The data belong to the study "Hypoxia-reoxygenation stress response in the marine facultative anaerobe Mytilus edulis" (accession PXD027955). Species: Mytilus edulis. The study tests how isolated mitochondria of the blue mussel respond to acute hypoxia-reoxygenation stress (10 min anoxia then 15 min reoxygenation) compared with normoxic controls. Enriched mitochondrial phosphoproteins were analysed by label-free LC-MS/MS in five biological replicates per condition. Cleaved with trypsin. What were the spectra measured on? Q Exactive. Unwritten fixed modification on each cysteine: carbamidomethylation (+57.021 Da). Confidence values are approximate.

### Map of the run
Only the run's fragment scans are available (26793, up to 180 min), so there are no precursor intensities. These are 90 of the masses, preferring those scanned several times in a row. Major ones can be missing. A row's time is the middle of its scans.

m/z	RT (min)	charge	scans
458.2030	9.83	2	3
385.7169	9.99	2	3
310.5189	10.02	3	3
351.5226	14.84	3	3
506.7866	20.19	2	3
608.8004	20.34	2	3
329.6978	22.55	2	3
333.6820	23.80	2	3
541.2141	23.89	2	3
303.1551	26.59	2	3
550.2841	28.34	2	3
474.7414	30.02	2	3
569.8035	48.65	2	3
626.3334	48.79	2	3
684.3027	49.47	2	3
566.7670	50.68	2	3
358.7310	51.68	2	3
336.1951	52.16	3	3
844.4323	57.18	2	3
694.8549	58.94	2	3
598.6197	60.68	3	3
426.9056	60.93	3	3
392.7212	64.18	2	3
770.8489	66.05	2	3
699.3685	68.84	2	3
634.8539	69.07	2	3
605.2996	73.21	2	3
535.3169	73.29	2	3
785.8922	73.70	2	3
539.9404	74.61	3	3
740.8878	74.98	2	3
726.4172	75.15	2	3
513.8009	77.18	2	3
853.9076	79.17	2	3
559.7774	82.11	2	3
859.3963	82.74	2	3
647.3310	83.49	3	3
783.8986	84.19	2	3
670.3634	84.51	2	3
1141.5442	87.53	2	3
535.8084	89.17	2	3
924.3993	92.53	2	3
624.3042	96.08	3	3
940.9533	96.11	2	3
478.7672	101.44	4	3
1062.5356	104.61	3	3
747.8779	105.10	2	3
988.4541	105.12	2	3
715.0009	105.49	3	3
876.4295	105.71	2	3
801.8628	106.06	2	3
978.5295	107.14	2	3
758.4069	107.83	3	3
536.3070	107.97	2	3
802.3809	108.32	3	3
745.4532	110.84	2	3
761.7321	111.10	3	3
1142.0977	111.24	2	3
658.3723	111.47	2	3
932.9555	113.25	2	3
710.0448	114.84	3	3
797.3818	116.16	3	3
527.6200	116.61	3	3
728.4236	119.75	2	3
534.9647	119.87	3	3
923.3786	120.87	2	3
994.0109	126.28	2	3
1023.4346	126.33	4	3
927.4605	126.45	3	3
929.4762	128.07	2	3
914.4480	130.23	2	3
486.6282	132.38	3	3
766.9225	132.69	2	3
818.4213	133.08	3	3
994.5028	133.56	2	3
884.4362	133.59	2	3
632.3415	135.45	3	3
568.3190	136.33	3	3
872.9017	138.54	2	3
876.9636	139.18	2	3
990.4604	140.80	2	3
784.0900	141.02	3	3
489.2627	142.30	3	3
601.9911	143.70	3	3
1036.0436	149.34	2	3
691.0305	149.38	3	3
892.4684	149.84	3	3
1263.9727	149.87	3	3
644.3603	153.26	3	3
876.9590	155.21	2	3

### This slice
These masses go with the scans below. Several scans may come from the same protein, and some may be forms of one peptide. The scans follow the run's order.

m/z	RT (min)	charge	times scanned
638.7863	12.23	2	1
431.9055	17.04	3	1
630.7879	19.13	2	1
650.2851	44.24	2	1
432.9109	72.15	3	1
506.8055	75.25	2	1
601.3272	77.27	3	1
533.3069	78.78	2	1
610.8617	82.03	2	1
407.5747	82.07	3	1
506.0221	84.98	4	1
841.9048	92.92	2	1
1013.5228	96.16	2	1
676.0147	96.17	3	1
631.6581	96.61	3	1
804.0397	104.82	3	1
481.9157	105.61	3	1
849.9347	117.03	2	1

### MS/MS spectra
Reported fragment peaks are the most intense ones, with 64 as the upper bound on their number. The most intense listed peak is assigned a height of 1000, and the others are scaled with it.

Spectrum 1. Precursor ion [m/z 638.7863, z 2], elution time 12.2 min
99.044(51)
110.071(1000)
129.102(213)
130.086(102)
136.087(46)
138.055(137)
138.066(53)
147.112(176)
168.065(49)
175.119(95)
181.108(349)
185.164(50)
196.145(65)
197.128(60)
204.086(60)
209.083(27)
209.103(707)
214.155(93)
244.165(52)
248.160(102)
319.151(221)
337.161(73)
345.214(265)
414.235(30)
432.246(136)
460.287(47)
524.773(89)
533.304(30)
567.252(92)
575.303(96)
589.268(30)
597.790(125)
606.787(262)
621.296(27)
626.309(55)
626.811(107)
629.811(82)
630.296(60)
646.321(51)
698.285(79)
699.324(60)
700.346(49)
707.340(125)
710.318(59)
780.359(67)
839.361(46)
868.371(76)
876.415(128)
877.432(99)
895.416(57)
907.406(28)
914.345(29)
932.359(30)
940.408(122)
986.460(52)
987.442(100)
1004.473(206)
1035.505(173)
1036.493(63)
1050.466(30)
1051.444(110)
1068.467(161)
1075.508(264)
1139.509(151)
Annotation:
110.071 → immonium H
209.103 → b2
181.108 → a2
345.214 → y3
1075.508 → y10-CH4SO
606.787 → p-CH4SO++
319.151 → b3-H2O
129.102 → y1-H2O
1004.473 → y9-CH4SO
147.112 → y1
1068.467 → y9
1139.509 → y10
432.246 → y4
876.415 → y8-CH4SO
940.408 → y8
1051.444 → y9-NH3
130.086 → y1-NH3
248.160 → y2
567.252 → b5
698.285 → b6
337.161 → b3
710.318 → y6
646.321 → y6-CH4SO
839.361 → y7
414.235 → y4-H2O
932.359 → b8
1050.466 → y9-H2O
914.345 → b8-H2O
Possible identities:
1. HAQTEMM[Oxidation]SPTK 0.85
2. HAQTEM[Oxidation]MSPTK 0.15
The peaks do not settle the modification site.

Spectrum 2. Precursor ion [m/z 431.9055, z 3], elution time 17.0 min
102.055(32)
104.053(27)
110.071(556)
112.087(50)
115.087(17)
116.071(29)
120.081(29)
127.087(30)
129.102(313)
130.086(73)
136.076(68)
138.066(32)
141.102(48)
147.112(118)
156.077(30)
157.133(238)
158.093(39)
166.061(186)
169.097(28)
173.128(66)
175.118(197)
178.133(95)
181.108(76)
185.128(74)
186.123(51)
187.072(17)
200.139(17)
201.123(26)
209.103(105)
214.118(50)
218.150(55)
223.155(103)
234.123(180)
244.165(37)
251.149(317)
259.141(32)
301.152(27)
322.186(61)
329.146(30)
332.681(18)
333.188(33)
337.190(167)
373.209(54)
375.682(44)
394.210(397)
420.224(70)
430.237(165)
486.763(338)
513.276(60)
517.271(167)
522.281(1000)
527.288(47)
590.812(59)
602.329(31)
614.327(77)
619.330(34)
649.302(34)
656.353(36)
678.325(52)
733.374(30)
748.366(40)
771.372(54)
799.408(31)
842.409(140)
Annotation:
522.281 → y10++
110.071 → immonium H
394.210 → y11+++
486.763 → y9++
251.149 → b2
157.133 → internal AI-CO
175.118 → y1
337.190 → y6++
517.271 → y5
842.409 → y8-NH3
209.103 → internal HA
223.155 → a2
181.108 → internal HA-CO
185.128 → internal AI
322.186 → b3
513.276 → y10-H2O++
590.812 → y11++
771.372 → y7-NH3
112.087 → immonium R-NH3
158.093 → y1-NH3
333.188 → y3
259.141 → y5++
187.072 → internal AD
Possible identities:
1. LHAIADRPSGTR 0.99

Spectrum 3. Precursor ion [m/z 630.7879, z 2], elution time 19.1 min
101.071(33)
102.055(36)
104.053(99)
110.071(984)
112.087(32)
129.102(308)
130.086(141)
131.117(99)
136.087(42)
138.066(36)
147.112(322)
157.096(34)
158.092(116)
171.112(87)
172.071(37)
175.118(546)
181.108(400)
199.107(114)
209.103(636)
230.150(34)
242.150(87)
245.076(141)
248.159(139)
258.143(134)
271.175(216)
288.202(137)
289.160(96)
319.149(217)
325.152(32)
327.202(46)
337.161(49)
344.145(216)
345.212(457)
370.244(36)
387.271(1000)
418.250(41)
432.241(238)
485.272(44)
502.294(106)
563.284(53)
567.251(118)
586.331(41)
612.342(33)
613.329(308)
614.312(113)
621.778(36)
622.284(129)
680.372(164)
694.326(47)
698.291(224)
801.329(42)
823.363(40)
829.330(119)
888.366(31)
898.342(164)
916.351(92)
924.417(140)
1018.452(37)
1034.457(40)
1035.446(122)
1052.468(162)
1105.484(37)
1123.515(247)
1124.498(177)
Relative to scan 1, this peptide measures about 16.00 Da lighter. Shared peaks include scan 1's b2, b3, b5, b6, y1, y2, y3 and y4. Shifted by that mass: that scan's y6 to 694.326, y7 to 823.363, y8 to 924.417, y9 to 1052.468, y10 to 1123.515.
Annotation:
110.071 → immonium H
209.103 → b2
345.212 → y3
181.108 → a2
147.112 → y1
129.102 → y1-H2O
1123.515 → y10
432.241 → y4
698.291 → b6
319.149 → b3-H2O
898.342 → b8-H2O
1052.468 → y9
130.086 → y1-NH3
924.417 → y8
248.159 → y2
1035.446 → y9-NH3
829.330 → b7
567.251 → b5
199.107 → internal PT
104.053 → immonium M
171.112 → internal PT-CO
563.284 → y5
337.161 → b3
694.326 → y6
327.202 → y3-H2O
823.363 → y7
1034.457 → y9-H2O
621.778 → p-H2O++
102.055 → immonium E
230.150 → y2-H2O
101.071 → immonium Q
Possible identities:
1. HAQTEMMSPTK 0.99

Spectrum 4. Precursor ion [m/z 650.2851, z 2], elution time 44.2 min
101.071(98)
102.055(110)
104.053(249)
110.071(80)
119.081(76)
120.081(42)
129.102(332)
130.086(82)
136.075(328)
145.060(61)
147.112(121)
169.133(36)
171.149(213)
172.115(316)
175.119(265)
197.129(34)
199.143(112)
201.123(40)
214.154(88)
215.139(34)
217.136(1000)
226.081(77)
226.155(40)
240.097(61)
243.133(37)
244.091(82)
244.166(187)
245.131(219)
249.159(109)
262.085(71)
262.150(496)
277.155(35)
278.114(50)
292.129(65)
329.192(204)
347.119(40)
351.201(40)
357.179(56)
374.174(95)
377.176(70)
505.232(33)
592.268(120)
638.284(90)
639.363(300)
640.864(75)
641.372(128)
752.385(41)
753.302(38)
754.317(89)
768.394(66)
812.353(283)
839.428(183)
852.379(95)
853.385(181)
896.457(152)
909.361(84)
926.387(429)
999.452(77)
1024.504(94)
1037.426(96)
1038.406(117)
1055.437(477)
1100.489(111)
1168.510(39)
Annotation:
217.136 → a2
262.150 → y2
1055.437 → y9
926.387 → y8
136.075 → immonium Y
175.119 → y1
104.053 → immonium M
245.131 → b2
592.268 → y5
1038.406 → b9
102.055 → immonium E
101.071 → immonium Q
1037.426 → y9-H2O
374.174 → b3
909.361 → y8-NH3
244.091 → internal QD
377.176 → y3
145.060 → internal GS
278.114 → internal YN
1168.510 → y10
243.133 → internal LE
215.139 → internal LE-CO
505.232 → y4
Possible identities:
1. MLEYNGSQDSR 0.98

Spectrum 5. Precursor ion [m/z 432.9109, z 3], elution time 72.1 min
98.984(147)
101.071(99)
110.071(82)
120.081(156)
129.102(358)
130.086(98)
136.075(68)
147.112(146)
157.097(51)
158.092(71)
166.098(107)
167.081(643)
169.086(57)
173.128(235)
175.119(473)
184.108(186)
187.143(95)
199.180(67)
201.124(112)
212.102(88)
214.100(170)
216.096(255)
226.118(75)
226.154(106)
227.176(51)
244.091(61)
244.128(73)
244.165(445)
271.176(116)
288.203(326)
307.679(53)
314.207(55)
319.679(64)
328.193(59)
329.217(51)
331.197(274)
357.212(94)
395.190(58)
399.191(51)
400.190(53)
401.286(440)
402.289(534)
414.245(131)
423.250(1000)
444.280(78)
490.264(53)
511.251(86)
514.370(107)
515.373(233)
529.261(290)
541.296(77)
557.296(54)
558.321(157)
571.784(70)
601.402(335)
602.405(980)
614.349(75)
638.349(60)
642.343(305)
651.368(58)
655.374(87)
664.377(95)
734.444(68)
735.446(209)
Annotation:
244.165 → y2
129.102 → y1-H2O
642.343 → b6
529.261 → b5
331.197 → y3
558.321 → y5
147.112 → y1
226.154 → y2-H2O
130.086 → y1-NH3
655.374 → y6
511.251 → b5-H2O
444.280 → y4
541.296 → y5-NH3
614.349 → a6
319.679 → y6-NH3++
638.349 → y6-NH3
328.193 → y6++
157.097 → y3-H2O++
Possible identities:
1. DGIKDLPNISPK 0.99

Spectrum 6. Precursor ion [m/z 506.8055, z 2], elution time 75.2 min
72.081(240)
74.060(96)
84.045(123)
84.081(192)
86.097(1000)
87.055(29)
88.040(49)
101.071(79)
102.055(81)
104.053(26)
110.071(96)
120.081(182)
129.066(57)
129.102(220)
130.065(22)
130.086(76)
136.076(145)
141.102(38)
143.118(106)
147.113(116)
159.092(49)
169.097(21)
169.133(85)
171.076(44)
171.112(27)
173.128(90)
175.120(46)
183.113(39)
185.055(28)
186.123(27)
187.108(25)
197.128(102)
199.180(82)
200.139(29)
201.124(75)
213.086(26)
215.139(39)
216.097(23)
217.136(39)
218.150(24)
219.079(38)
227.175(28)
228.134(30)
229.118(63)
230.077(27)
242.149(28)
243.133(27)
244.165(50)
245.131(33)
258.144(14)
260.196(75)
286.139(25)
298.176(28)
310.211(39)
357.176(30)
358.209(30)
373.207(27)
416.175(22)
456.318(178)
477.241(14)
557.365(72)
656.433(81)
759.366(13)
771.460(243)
Annotation:
86.097 → immonium L/I
771.460 → y7
72.081 → immonium V
129.102 → y1-H2O
84.081 → immonium K-NH3
456.318 → y4
147.113 → y1
143.118 → internal GI-CO
197.128 → internal PV
74.060 → immonium T
173.128 → internal VT-CO
169.133 → internal PV-CO
656.433 → y6
101.071 → a2
130.086 → y1-NH3
201.124 → internal VT
260.196 → y2
557.365 → y5
229.118 → internal ID
129.066 → b2
88.040 → immonium D
310.211 → internal PVL
183.113 → internal VT-H2O
357.176 → b4
298.176 → internal VTP
242.149 → b3
171.112 → internal GI
286.139 → internal GID
Possible identities:
1. AGIDVTPVLK 0.99

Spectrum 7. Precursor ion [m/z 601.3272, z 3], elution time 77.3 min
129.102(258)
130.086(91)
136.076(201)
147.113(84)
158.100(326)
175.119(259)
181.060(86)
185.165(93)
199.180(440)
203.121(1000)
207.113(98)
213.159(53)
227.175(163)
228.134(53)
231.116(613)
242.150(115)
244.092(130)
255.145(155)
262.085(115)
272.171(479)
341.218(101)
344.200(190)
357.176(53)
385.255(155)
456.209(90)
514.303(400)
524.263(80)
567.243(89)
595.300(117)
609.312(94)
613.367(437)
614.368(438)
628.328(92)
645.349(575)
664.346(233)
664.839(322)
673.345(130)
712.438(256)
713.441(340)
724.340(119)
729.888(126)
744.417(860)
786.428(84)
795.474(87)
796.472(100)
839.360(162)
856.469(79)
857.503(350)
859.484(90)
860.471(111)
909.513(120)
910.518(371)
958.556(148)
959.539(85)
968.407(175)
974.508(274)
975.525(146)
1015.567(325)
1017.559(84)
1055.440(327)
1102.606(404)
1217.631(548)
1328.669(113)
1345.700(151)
Annotation:
203.121 → a2
744.417 → y6
231.116 → b2
645.349 → y5
1217.631 → y11
272.171 → y2
199.180 → internal IL-CO
1102.606 → y10
514.303 → y4
857.503 → y7
1015.567 → y9
664.839 → y12-NH3++
175.119 → y1
664.346 → y12-H2O++
344.200 → b3
227.175 → internal IL
255.145 → y2-NH3
1345.700 → y12
958.556 → y8
673.345 → y12++
244.092 → internal QD
729.888 → y13++
242.150 → internal LQ
1328.669 → y12-NH3
609.312 → y11++
185.165 → internal VI-CO
628.328 → y5-NH3
786.428 → y14++
213.159 → internal VI
357.176 → internal LQD
Possible identities:
1. MVILQDSGTIVMNKPR 0.90

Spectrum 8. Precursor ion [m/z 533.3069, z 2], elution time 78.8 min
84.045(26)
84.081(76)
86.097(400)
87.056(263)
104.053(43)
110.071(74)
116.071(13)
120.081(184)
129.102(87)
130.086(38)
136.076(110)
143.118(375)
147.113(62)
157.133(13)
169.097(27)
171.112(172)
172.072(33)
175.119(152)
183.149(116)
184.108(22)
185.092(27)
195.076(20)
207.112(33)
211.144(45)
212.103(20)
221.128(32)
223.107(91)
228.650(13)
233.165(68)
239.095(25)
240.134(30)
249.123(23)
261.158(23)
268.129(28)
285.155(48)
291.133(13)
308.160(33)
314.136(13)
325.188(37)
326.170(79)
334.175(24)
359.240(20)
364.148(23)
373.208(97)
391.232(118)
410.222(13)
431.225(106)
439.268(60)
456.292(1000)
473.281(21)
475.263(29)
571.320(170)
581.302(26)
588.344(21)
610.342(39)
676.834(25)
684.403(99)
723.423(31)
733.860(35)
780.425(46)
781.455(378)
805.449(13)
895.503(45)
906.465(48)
Annotation:
456.292 → y4
86.097 → immonium L/I
781.455 → y7
143.118 → a2
87.056 → immonium N
171.112 → b2
571.320 → y5
175.119 → y1
391.232 → y7++
183.149 → internal PL-CO
684.403 → y6
326.170 → internal PLD
439.268 → y4-NH3
285.155 → b3
211.144 → internal PL
895.503 → y8
325.188 → internal LNP
268.129 → b3-NH3
169.097 → internal PA
184.108 → internal NP-CO
359.240 → y3
212.103 → internal NP
Possible identities:
1. GLNPLDPAIR 0.99

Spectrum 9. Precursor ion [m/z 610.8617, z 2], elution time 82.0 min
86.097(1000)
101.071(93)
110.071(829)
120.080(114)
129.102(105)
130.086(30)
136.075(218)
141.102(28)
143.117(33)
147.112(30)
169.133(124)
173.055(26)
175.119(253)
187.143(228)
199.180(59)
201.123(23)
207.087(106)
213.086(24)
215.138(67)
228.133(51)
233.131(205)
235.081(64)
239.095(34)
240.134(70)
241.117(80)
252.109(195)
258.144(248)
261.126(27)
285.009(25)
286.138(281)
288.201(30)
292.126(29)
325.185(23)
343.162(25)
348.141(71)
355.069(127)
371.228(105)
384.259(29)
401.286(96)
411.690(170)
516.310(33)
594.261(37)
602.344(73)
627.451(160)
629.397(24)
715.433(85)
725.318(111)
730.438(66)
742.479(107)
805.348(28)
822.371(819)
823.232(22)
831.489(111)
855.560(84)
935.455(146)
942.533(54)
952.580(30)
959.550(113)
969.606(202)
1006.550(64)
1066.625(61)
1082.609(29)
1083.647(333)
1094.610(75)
Annotation:
86.097 → immonium L/I
110.071 → immonium H
1083.647 → y9
175.119 → y1
969.606 → y8
252.109 → b2
627.451 → y5
742.479 → y6
401.286 → y3
855.560 → y7
602.344 → p-NH3++
348.141 → b3-H2O
235.081 → b2-NH3
1066.625 → y9-NH3
228.133 → internal NI
594.261 → b5
288.201 → y2
952.580 → y8-NH3
384.259 → y3-NH3
343.162 → internal NID
Possible identities:
1. HNNIDLILIR 0.99

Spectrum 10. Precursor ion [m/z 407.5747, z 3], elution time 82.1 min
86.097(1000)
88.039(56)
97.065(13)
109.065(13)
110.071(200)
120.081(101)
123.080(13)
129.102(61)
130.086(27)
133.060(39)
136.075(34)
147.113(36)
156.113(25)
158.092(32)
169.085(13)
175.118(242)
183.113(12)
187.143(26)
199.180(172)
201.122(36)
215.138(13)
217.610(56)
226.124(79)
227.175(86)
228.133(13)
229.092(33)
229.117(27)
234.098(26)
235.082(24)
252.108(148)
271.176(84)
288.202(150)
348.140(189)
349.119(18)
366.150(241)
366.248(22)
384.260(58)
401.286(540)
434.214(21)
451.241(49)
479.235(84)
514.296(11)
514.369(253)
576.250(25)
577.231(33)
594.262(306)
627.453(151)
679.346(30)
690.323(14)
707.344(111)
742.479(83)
The same neutral mass as scan 9, in a different charge state and at about the same time. Recurring here: that scan's b2, b5, y1, y2, y3, y5 and y6.
Annotation:
86.097 → immonium L/I
401.286 → y3
594.262 → b5
514.369 → y4
175.118 → y1
366.150 → b3
110.071 → immonium H
348.140 → b3-H2O
199.180 → internal LI-CO
627.453 → y5
288.202 → y2
252.108 → b2
707.344 → b6
227.175 → internal LI
479.235 → b4
271.176 → y2-NH3
742.479 → y6
384.260 → y3-NH3
88.039 → immonium D
451.241 → a4
201.122 → internal ID-CO
577.231 → b5-NH3
229.092 → internal NN
158.092 → y1-NH3
679.346 → a6
229.117 → internal ID
234.098 → b2-H2O
576.250 → b5-H2O
235.082 → b2-NH3
690.323 → b6-NH3
228.133 → internal NI
Possible identities:
1. HNNIDLILIR 0.99

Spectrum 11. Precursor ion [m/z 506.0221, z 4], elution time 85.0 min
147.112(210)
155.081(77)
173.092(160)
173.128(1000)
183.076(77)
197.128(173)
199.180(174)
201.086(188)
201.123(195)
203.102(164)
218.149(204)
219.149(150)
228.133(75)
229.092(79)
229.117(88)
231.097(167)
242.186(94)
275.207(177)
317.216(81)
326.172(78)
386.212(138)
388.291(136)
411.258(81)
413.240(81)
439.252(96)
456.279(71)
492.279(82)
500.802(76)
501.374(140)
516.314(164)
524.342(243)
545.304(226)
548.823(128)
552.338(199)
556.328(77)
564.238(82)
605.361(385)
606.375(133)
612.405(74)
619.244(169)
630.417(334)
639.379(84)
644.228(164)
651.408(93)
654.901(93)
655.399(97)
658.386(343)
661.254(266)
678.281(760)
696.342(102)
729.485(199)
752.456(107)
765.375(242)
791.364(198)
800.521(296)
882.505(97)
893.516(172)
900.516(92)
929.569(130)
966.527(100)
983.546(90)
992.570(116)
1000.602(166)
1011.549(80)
Annotation:
678.281 → b5
630.417 → y5
800.521 → y7
661.254 → b5-NH3
147.112 → y1
729.485 → y6
791.364 → b6
275.207 → y2
1000.602 → y9
501.374 → y4
388.291 → y3
929.569 → y8
564.238 → internal YRED
413.240 → internal AVEL
500.802 → y9++
612.405 → y5-H2O
456.279 → y8-H2O++
Possible identities:
1. NYREDITEAEAVELLKK 0.90

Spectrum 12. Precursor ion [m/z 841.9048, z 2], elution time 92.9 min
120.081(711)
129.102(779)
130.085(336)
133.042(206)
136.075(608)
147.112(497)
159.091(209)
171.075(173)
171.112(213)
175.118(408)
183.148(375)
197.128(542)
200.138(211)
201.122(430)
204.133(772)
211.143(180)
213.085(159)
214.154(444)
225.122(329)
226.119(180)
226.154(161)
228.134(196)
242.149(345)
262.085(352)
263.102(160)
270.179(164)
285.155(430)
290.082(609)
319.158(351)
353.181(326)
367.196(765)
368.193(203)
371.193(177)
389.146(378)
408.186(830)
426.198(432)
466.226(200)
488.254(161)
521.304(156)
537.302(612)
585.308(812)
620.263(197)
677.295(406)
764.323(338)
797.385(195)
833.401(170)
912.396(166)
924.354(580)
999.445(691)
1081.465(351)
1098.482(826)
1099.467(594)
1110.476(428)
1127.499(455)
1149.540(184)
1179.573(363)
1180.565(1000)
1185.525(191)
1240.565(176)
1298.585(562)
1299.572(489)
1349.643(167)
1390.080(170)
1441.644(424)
Annotation:
129.102 → y1-H2O
204.133 → y2
367.196 → y3
999.445 → y9
537.302 → y5
136.075 → immonium Y
1298.585 → b12-H2O
147.112 → y1
1299.572 → b12-NH3
1127.499 → y10
214.154 → a2
426.198 → b4-NH3
1110.476 → y10-NH3
1441.644 → y13
242.149 → b2
130.085 → y1-NH3
225.122 → b2-NH3
797.385 → y7
1185.525 → b11-H2O
1240.565 → y11
833.401 → p-NH3++
912.396 → y8
Possible identities:
1. QLNSLQSDMEGIYGK 0.99

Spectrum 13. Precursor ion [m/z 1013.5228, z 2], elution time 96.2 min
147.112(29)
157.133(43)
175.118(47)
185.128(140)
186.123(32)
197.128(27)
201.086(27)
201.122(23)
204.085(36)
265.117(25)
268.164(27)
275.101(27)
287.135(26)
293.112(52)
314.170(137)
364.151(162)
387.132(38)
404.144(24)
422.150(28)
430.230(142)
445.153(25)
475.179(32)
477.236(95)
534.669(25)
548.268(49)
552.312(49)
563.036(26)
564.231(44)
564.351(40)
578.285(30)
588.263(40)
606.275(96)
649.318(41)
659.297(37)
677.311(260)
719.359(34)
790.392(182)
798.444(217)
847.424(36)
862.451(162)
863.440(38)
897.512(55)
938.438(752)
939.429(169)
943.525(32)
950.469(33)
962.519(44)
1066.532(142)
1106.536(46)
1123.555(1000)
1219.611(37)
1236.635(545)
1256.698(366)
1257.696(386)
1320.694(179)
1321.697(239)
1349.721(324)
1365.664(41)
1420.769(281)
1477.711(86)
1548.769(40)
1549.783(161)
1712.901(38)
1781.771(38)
Annotation:
1123.555 → y9
938.438 → y7
1236.635 → y10
1349.721 → y11
1420.769 → y12
677.311 → b6
790.392 → b7
364.151 → internal YEA
1066.532 → y8
185.128 → b2
314.170 → b3
606.275 → b5
477.236 → b4
293.112 → internal EY
552.312 → y4
175.118 → y1
1106.536 → y9-NH3
157.133 → a2
649.318 → a6
588.263 → b5-H2O
387.132 → internal PCE
659.297 → b6-H2O
1219.611 → y10-NH3
186.123 → internal GK
275.101 → internal EY-H2O
201.086 → internal EA
265.117 → internal TY
Possible identities:
1. ALEYEALIGKPCEITYR 0.99

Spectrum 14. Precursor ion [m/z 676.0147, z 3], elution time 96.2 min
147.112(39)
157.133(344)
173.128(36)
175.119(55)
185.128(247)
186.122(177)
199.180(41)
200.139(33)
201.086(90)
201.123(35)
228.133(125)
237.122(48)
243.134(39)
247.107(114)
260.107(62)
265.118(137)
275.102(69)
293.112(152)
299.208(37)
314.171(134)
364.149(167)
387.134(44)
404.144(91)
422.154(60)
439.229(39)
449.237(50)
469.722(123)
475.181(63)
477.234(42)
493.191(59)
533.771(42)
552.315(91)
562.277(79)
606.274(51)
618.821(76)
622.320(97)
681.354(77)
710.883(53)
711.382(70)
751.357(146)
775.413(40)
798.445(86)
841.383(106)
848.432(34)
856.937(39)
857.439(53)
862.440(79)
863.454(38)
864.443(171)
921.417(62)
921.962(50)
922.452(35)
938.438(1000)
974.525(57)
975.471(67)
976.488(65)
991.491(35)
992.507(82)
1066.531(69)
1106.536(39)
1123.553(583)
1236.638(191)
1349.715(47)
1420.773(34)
Same neutral mass as scan 13, at another charge and at about the same time. Shared peaks include that scan's y1, y4, y7, y8, y9, y10, y11 and y12.
Annotation:
938.438 → y7
1123.553 → y9
157.133 → a2
185.128 → b2
1236.638 → y10
186.122 → internal GK
364.149 → internal YEA
293.112 → internal EY
265.118 → internal TY
314.171 → b3
469.722 → y7++
247.107 → internal TY-H2O
841.383 → y6
404.144 → internal EYE-H2O
552.315 → y4
201.086 → internal EA
562.277 → y9++
681.354 → y5
618.821 → y10++
711.382 → y12++ isotope
275.102 → internal EY-H2O
1066.531 → y8
921.417 → y7-NH3
422.154 → internal EYE
493.191 → internal EYEA
175.119 → y1
857.439 → y14++ isotope
710.883 → y12++
606.274 → b5
449.237 → a4
237.122 → internal TY-CO
1349.715 → y11
387.134 → internal PCE
477.234 → b4
533.771 → y8++
775.413 → y13++
856.937 → y14++
1106.536 → y9-NH3
243.134 → internal LE
439.229 → y3
299.208 → internal IGK
1420.773 → y12
848.432 → y14-NH3++
Possible identities:
1. ALEYEALIGKPCEITYR 0.99

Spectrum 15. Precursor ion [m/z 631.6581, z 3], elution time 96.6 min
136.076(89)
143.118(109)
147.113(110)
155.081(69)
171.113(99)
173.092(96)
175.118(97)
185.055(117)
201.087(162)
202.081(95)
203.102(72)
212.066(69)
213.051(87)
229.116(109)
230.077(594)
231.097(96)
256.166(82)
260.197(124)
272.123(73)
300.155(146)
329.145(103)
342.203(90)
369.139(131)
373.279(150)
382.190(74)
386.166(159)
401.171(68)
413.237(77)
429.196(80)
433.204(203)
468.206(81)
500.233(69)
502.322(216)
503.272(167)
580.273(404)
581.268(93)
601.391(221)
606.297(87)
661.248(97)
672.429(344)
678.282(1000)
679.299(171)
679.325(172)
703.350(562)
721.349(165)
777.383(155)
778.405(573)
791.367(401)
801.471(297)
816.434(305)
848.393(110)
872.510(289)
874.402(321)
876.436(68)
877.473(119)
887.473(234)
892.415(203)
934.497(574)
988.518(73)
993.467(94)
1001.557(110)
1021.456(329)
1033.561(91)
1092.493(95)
Compared with scan 11, this peptide measures about 128.11 Da lighter. Recurring here: that scan's b5, b6 and y1. Moved by the same mass: that scan's y5 to 502.322 (y4 here), y6 to 601.391 (y5 here), y7 to 672.429 (y6 here), y8 to 801.471 (y7 here), y9 to 872.510 (y8 here).
Annotation:
678.282 → b5
791.367 → b6
672.429 → y6
1021.456 → b8
874.402 → b7-H2O
801.471 → y7
872.510 → y8
601.391 → y5
502.322 → y4
892.415 → b7
373.279 → y3
300.155 → internal EAV
260.197 → y2
147.113 → y1
1001.557 → y9
1092.493 → b9
993.467 → a8
342.203 → internal VEL
136.076 → immonium Y
429.196 → internal EAVE
413.237 → internal AVEL
272.123 → internal AEA
Possible identities:
1. NYREDITEAEAVELLK 0.99

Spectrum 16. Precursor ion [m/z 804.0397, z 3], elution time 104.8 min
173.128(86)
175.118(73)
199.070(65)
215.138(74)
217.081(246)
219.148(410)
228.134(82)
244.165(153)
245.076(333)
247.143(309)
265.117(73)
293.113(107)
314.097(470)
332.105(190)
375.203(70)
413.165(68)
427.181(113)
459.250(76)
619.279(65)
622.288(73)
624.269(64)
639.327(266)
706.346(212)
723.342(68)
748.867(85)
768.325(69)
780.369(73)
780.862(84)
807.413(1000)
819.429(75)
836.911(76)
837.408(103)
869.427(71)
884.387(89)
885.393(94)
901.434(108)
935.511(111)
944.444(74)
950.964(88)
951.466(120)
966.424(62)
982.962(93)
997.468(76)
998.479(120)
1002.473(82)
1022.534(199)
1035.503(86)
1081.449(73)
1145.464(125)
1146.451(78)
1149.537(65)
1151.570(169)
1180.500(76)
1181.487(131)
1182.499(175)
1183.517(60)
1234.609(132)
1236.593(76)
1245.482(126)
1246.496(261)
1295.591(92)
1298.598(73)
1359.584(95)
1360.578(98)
Annotation: -
Possible identities: no confident match

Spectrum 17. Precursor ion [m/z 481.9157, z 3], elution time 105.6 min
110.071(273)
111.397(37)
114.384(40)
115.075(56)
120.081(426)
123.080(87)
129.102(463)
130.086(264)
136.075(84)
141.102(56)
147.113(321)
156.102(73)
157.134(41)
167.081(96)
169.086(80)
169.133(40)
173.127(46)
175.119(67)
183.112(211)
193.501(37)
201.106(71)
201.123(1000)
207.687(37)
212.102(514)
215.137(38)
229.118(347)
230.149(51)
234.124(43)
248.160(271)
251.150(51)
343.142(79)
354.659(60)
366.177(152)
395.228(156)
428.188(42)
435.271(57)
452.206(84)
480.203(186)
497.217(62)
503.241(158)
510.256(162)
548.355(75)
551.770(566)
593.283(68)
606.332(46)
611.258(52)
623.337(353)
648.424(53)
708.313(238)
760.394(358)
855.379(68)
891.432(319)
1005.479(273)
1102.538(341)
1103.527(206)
Annotation:
201.123 → a2
551.770 → y9++
212.102 → internal PN
129.102 → y1-H2O
120.081 → immonium F
760.394 → y6
623.337 → y5
229.118 → b2
1102.538 → y9
147.113 → y1
891.432 → y7
1005.479 → y8
110.071 → immonium H
248.160 → y2
130.086 → y1-NH3
708.313 → internal PNMHLD
480.203 → internal PNMH
510.256 → y4
503.241 → y8++
395.228 → y3
366.177 → internal HLD
343.142 → internal PNM
593.283 → internal PNMHL
497.217 → internal MHLD
230.149 → y2-H2O
251.150 → internal HL
Possible identities:
1. IDIPNMHLDFTK 0.99

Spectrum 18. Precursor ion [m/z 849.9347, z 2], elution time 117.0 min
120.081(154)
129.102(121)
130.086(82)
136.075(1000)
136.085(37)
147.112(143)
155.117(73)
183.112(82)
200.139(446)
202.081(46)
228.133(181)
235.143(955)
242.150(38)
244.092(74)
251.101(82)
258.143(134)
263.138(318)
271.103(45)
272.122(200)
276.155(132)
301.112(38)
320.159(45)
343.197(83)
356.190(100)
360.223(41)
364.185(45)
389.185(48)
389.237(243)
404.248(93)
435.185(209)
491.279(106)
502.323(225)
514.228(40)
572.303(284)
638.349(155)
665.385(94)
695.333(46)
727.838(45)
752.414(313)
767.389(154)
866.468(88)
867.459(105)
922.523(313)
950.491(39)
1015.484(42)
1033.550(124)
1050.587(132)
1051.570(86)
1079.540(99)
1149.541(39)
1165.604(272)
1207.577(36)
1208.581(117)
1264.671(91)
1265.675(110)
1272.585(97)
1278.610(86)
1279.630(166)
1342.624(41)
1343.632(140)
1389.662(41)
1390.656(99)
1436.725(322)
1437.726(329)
Annotation:
136.075 → immonium Y
235.143 → a2
1437.726 → y13 isotope
1436.725 → y13
263.138 → b2
752.414 → y6
922.523 → y8
1165.604 → y10
389.237 → y3
502.323 → y4
435.185 → b4
272.122 → internal VGD
147.112 → y1
258.143 → y2-H2O
1050.587 → y9
276.155 → y2
1033.550 → y9-NH3
129.102 → y1-H2O
1265.675 → y11 isotope
665.385 → y5
1264.671 → y11
130.086 → y1-NH3
251.101 → internal SY
244.092 → internal DQ
364.185 → internal ISY
320.159 → b3
301.112 → internal DQG
Possible identities:
1. YVGDVDQGISYILEK 0.99
Likely interfering peptide: NIQAEEM[Oxidation]VEFSSGLK [z=2] - b2 228.133, b3 356.190, y4 404.248, y5 491.279, y6 638.349, y7 767.389

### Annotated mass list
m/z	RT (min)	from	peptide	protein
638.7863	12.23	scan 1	HAQTEMM[Oxidation]SPTK (site uncertain)	Uncharacterized protein (A0A8S3U9A4)
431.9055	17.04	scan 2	LHAIADRPSGTR	Uncharacterized protein (A0A8S3U9A4)
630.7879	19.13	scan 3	HAQTEMMSPTK	Uncharacterized protein (A0A8S3U9A4)
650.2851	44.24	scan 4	MLEYNGSQDSR	SLC25A33_36 (A0A8S3TXB3)
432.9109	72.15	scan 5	DGIKDLPNISPK	Proteasome subunit beta (A0A8S3UC60)
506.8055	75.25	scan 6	AGIDVTPVLK	Angiotensin-converting enzyme (A0A8S3TLU2)
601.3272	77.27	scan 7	MVILQDSGTIVMNKPR	NRCAM (A0A8S3Q1P9)
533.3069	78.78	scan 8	GLNPLDPAIR	Haloacid dehalogenase-like hydrolase domain-containing 5 (A0A8S3VKH6)
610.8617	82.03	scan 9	HNNIDLILIR	Isocitrate dehydrogenase [NAD] subunit, mitochondrial (A0A8S3RXX1)
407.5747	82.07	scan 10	HNNIDLILIR	Isocitrate dehydrogenase [NAD] subunit, mitochondrial (A0A8S3RXX1)
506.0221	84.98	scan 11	NYREDITEAEAVELLKK	Proteasome subunit beta (A0A8S3UC60)
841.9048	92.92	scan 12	QLNSLQSDMEGIYGK	Angiotensin-converting enzyme (A0A8S3TLU2)
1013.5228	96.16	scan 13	ALEYEALIGKPCEITYR	Haloacid dehalogenase-like hydrolase domain-containing 5 (A0A8S3VKH6)
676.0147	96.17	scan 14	ALEYEALIGKPCEITYR	Haloacid dehalogenase-like hydrolase domain-containing 5 (A0A8S3VKH6)
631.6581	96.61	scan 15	NYREDITEAEAVELLK	Proteasome subunit beta (A0A8S3UC60)
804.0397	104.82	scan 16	no label	-
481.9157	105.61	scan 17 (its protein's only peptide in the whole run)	IDIPNMHLDFTK	CYP17A (A0A8S3TW66) (rests on one peptide)
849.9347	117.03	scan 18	YVGDVDQGISYILEK	Haloacid dehalogenase-like hydrolase domain-containing 5 (A0A8S3VKH6)

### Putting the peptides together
- Scans 1, 2 and 3: 2 peptides of Uncharacterized protein (MEDL_52390, A0A8S3U9A4). These scans cover residues 115-125 and 181-192 of its 353 residues.
- Scans 5, 11 and 15: 3 peptides of Proteasome subunit beta (MEDL_53670, A0A8S3UC60). These scans cover residues 146-162 and 186-197 of its 201 residues.
- Scans 6 and 12: 2 peptides of Angiotensin-converting enzyme (MEDL_47279, A0A8S3TLU2). These scans cover residues 829-838 and 1773-1787 of its 2506 residues.
- Scans 8, 13, 14 and 18: 3 peptides of Haloacid dehalogenase-like hydrolase domain-containing 5 (MEDL_65606, A0A8S3VKH6). These scans cover residues 52-61, 265-281 and 408-422 of its 429 residues.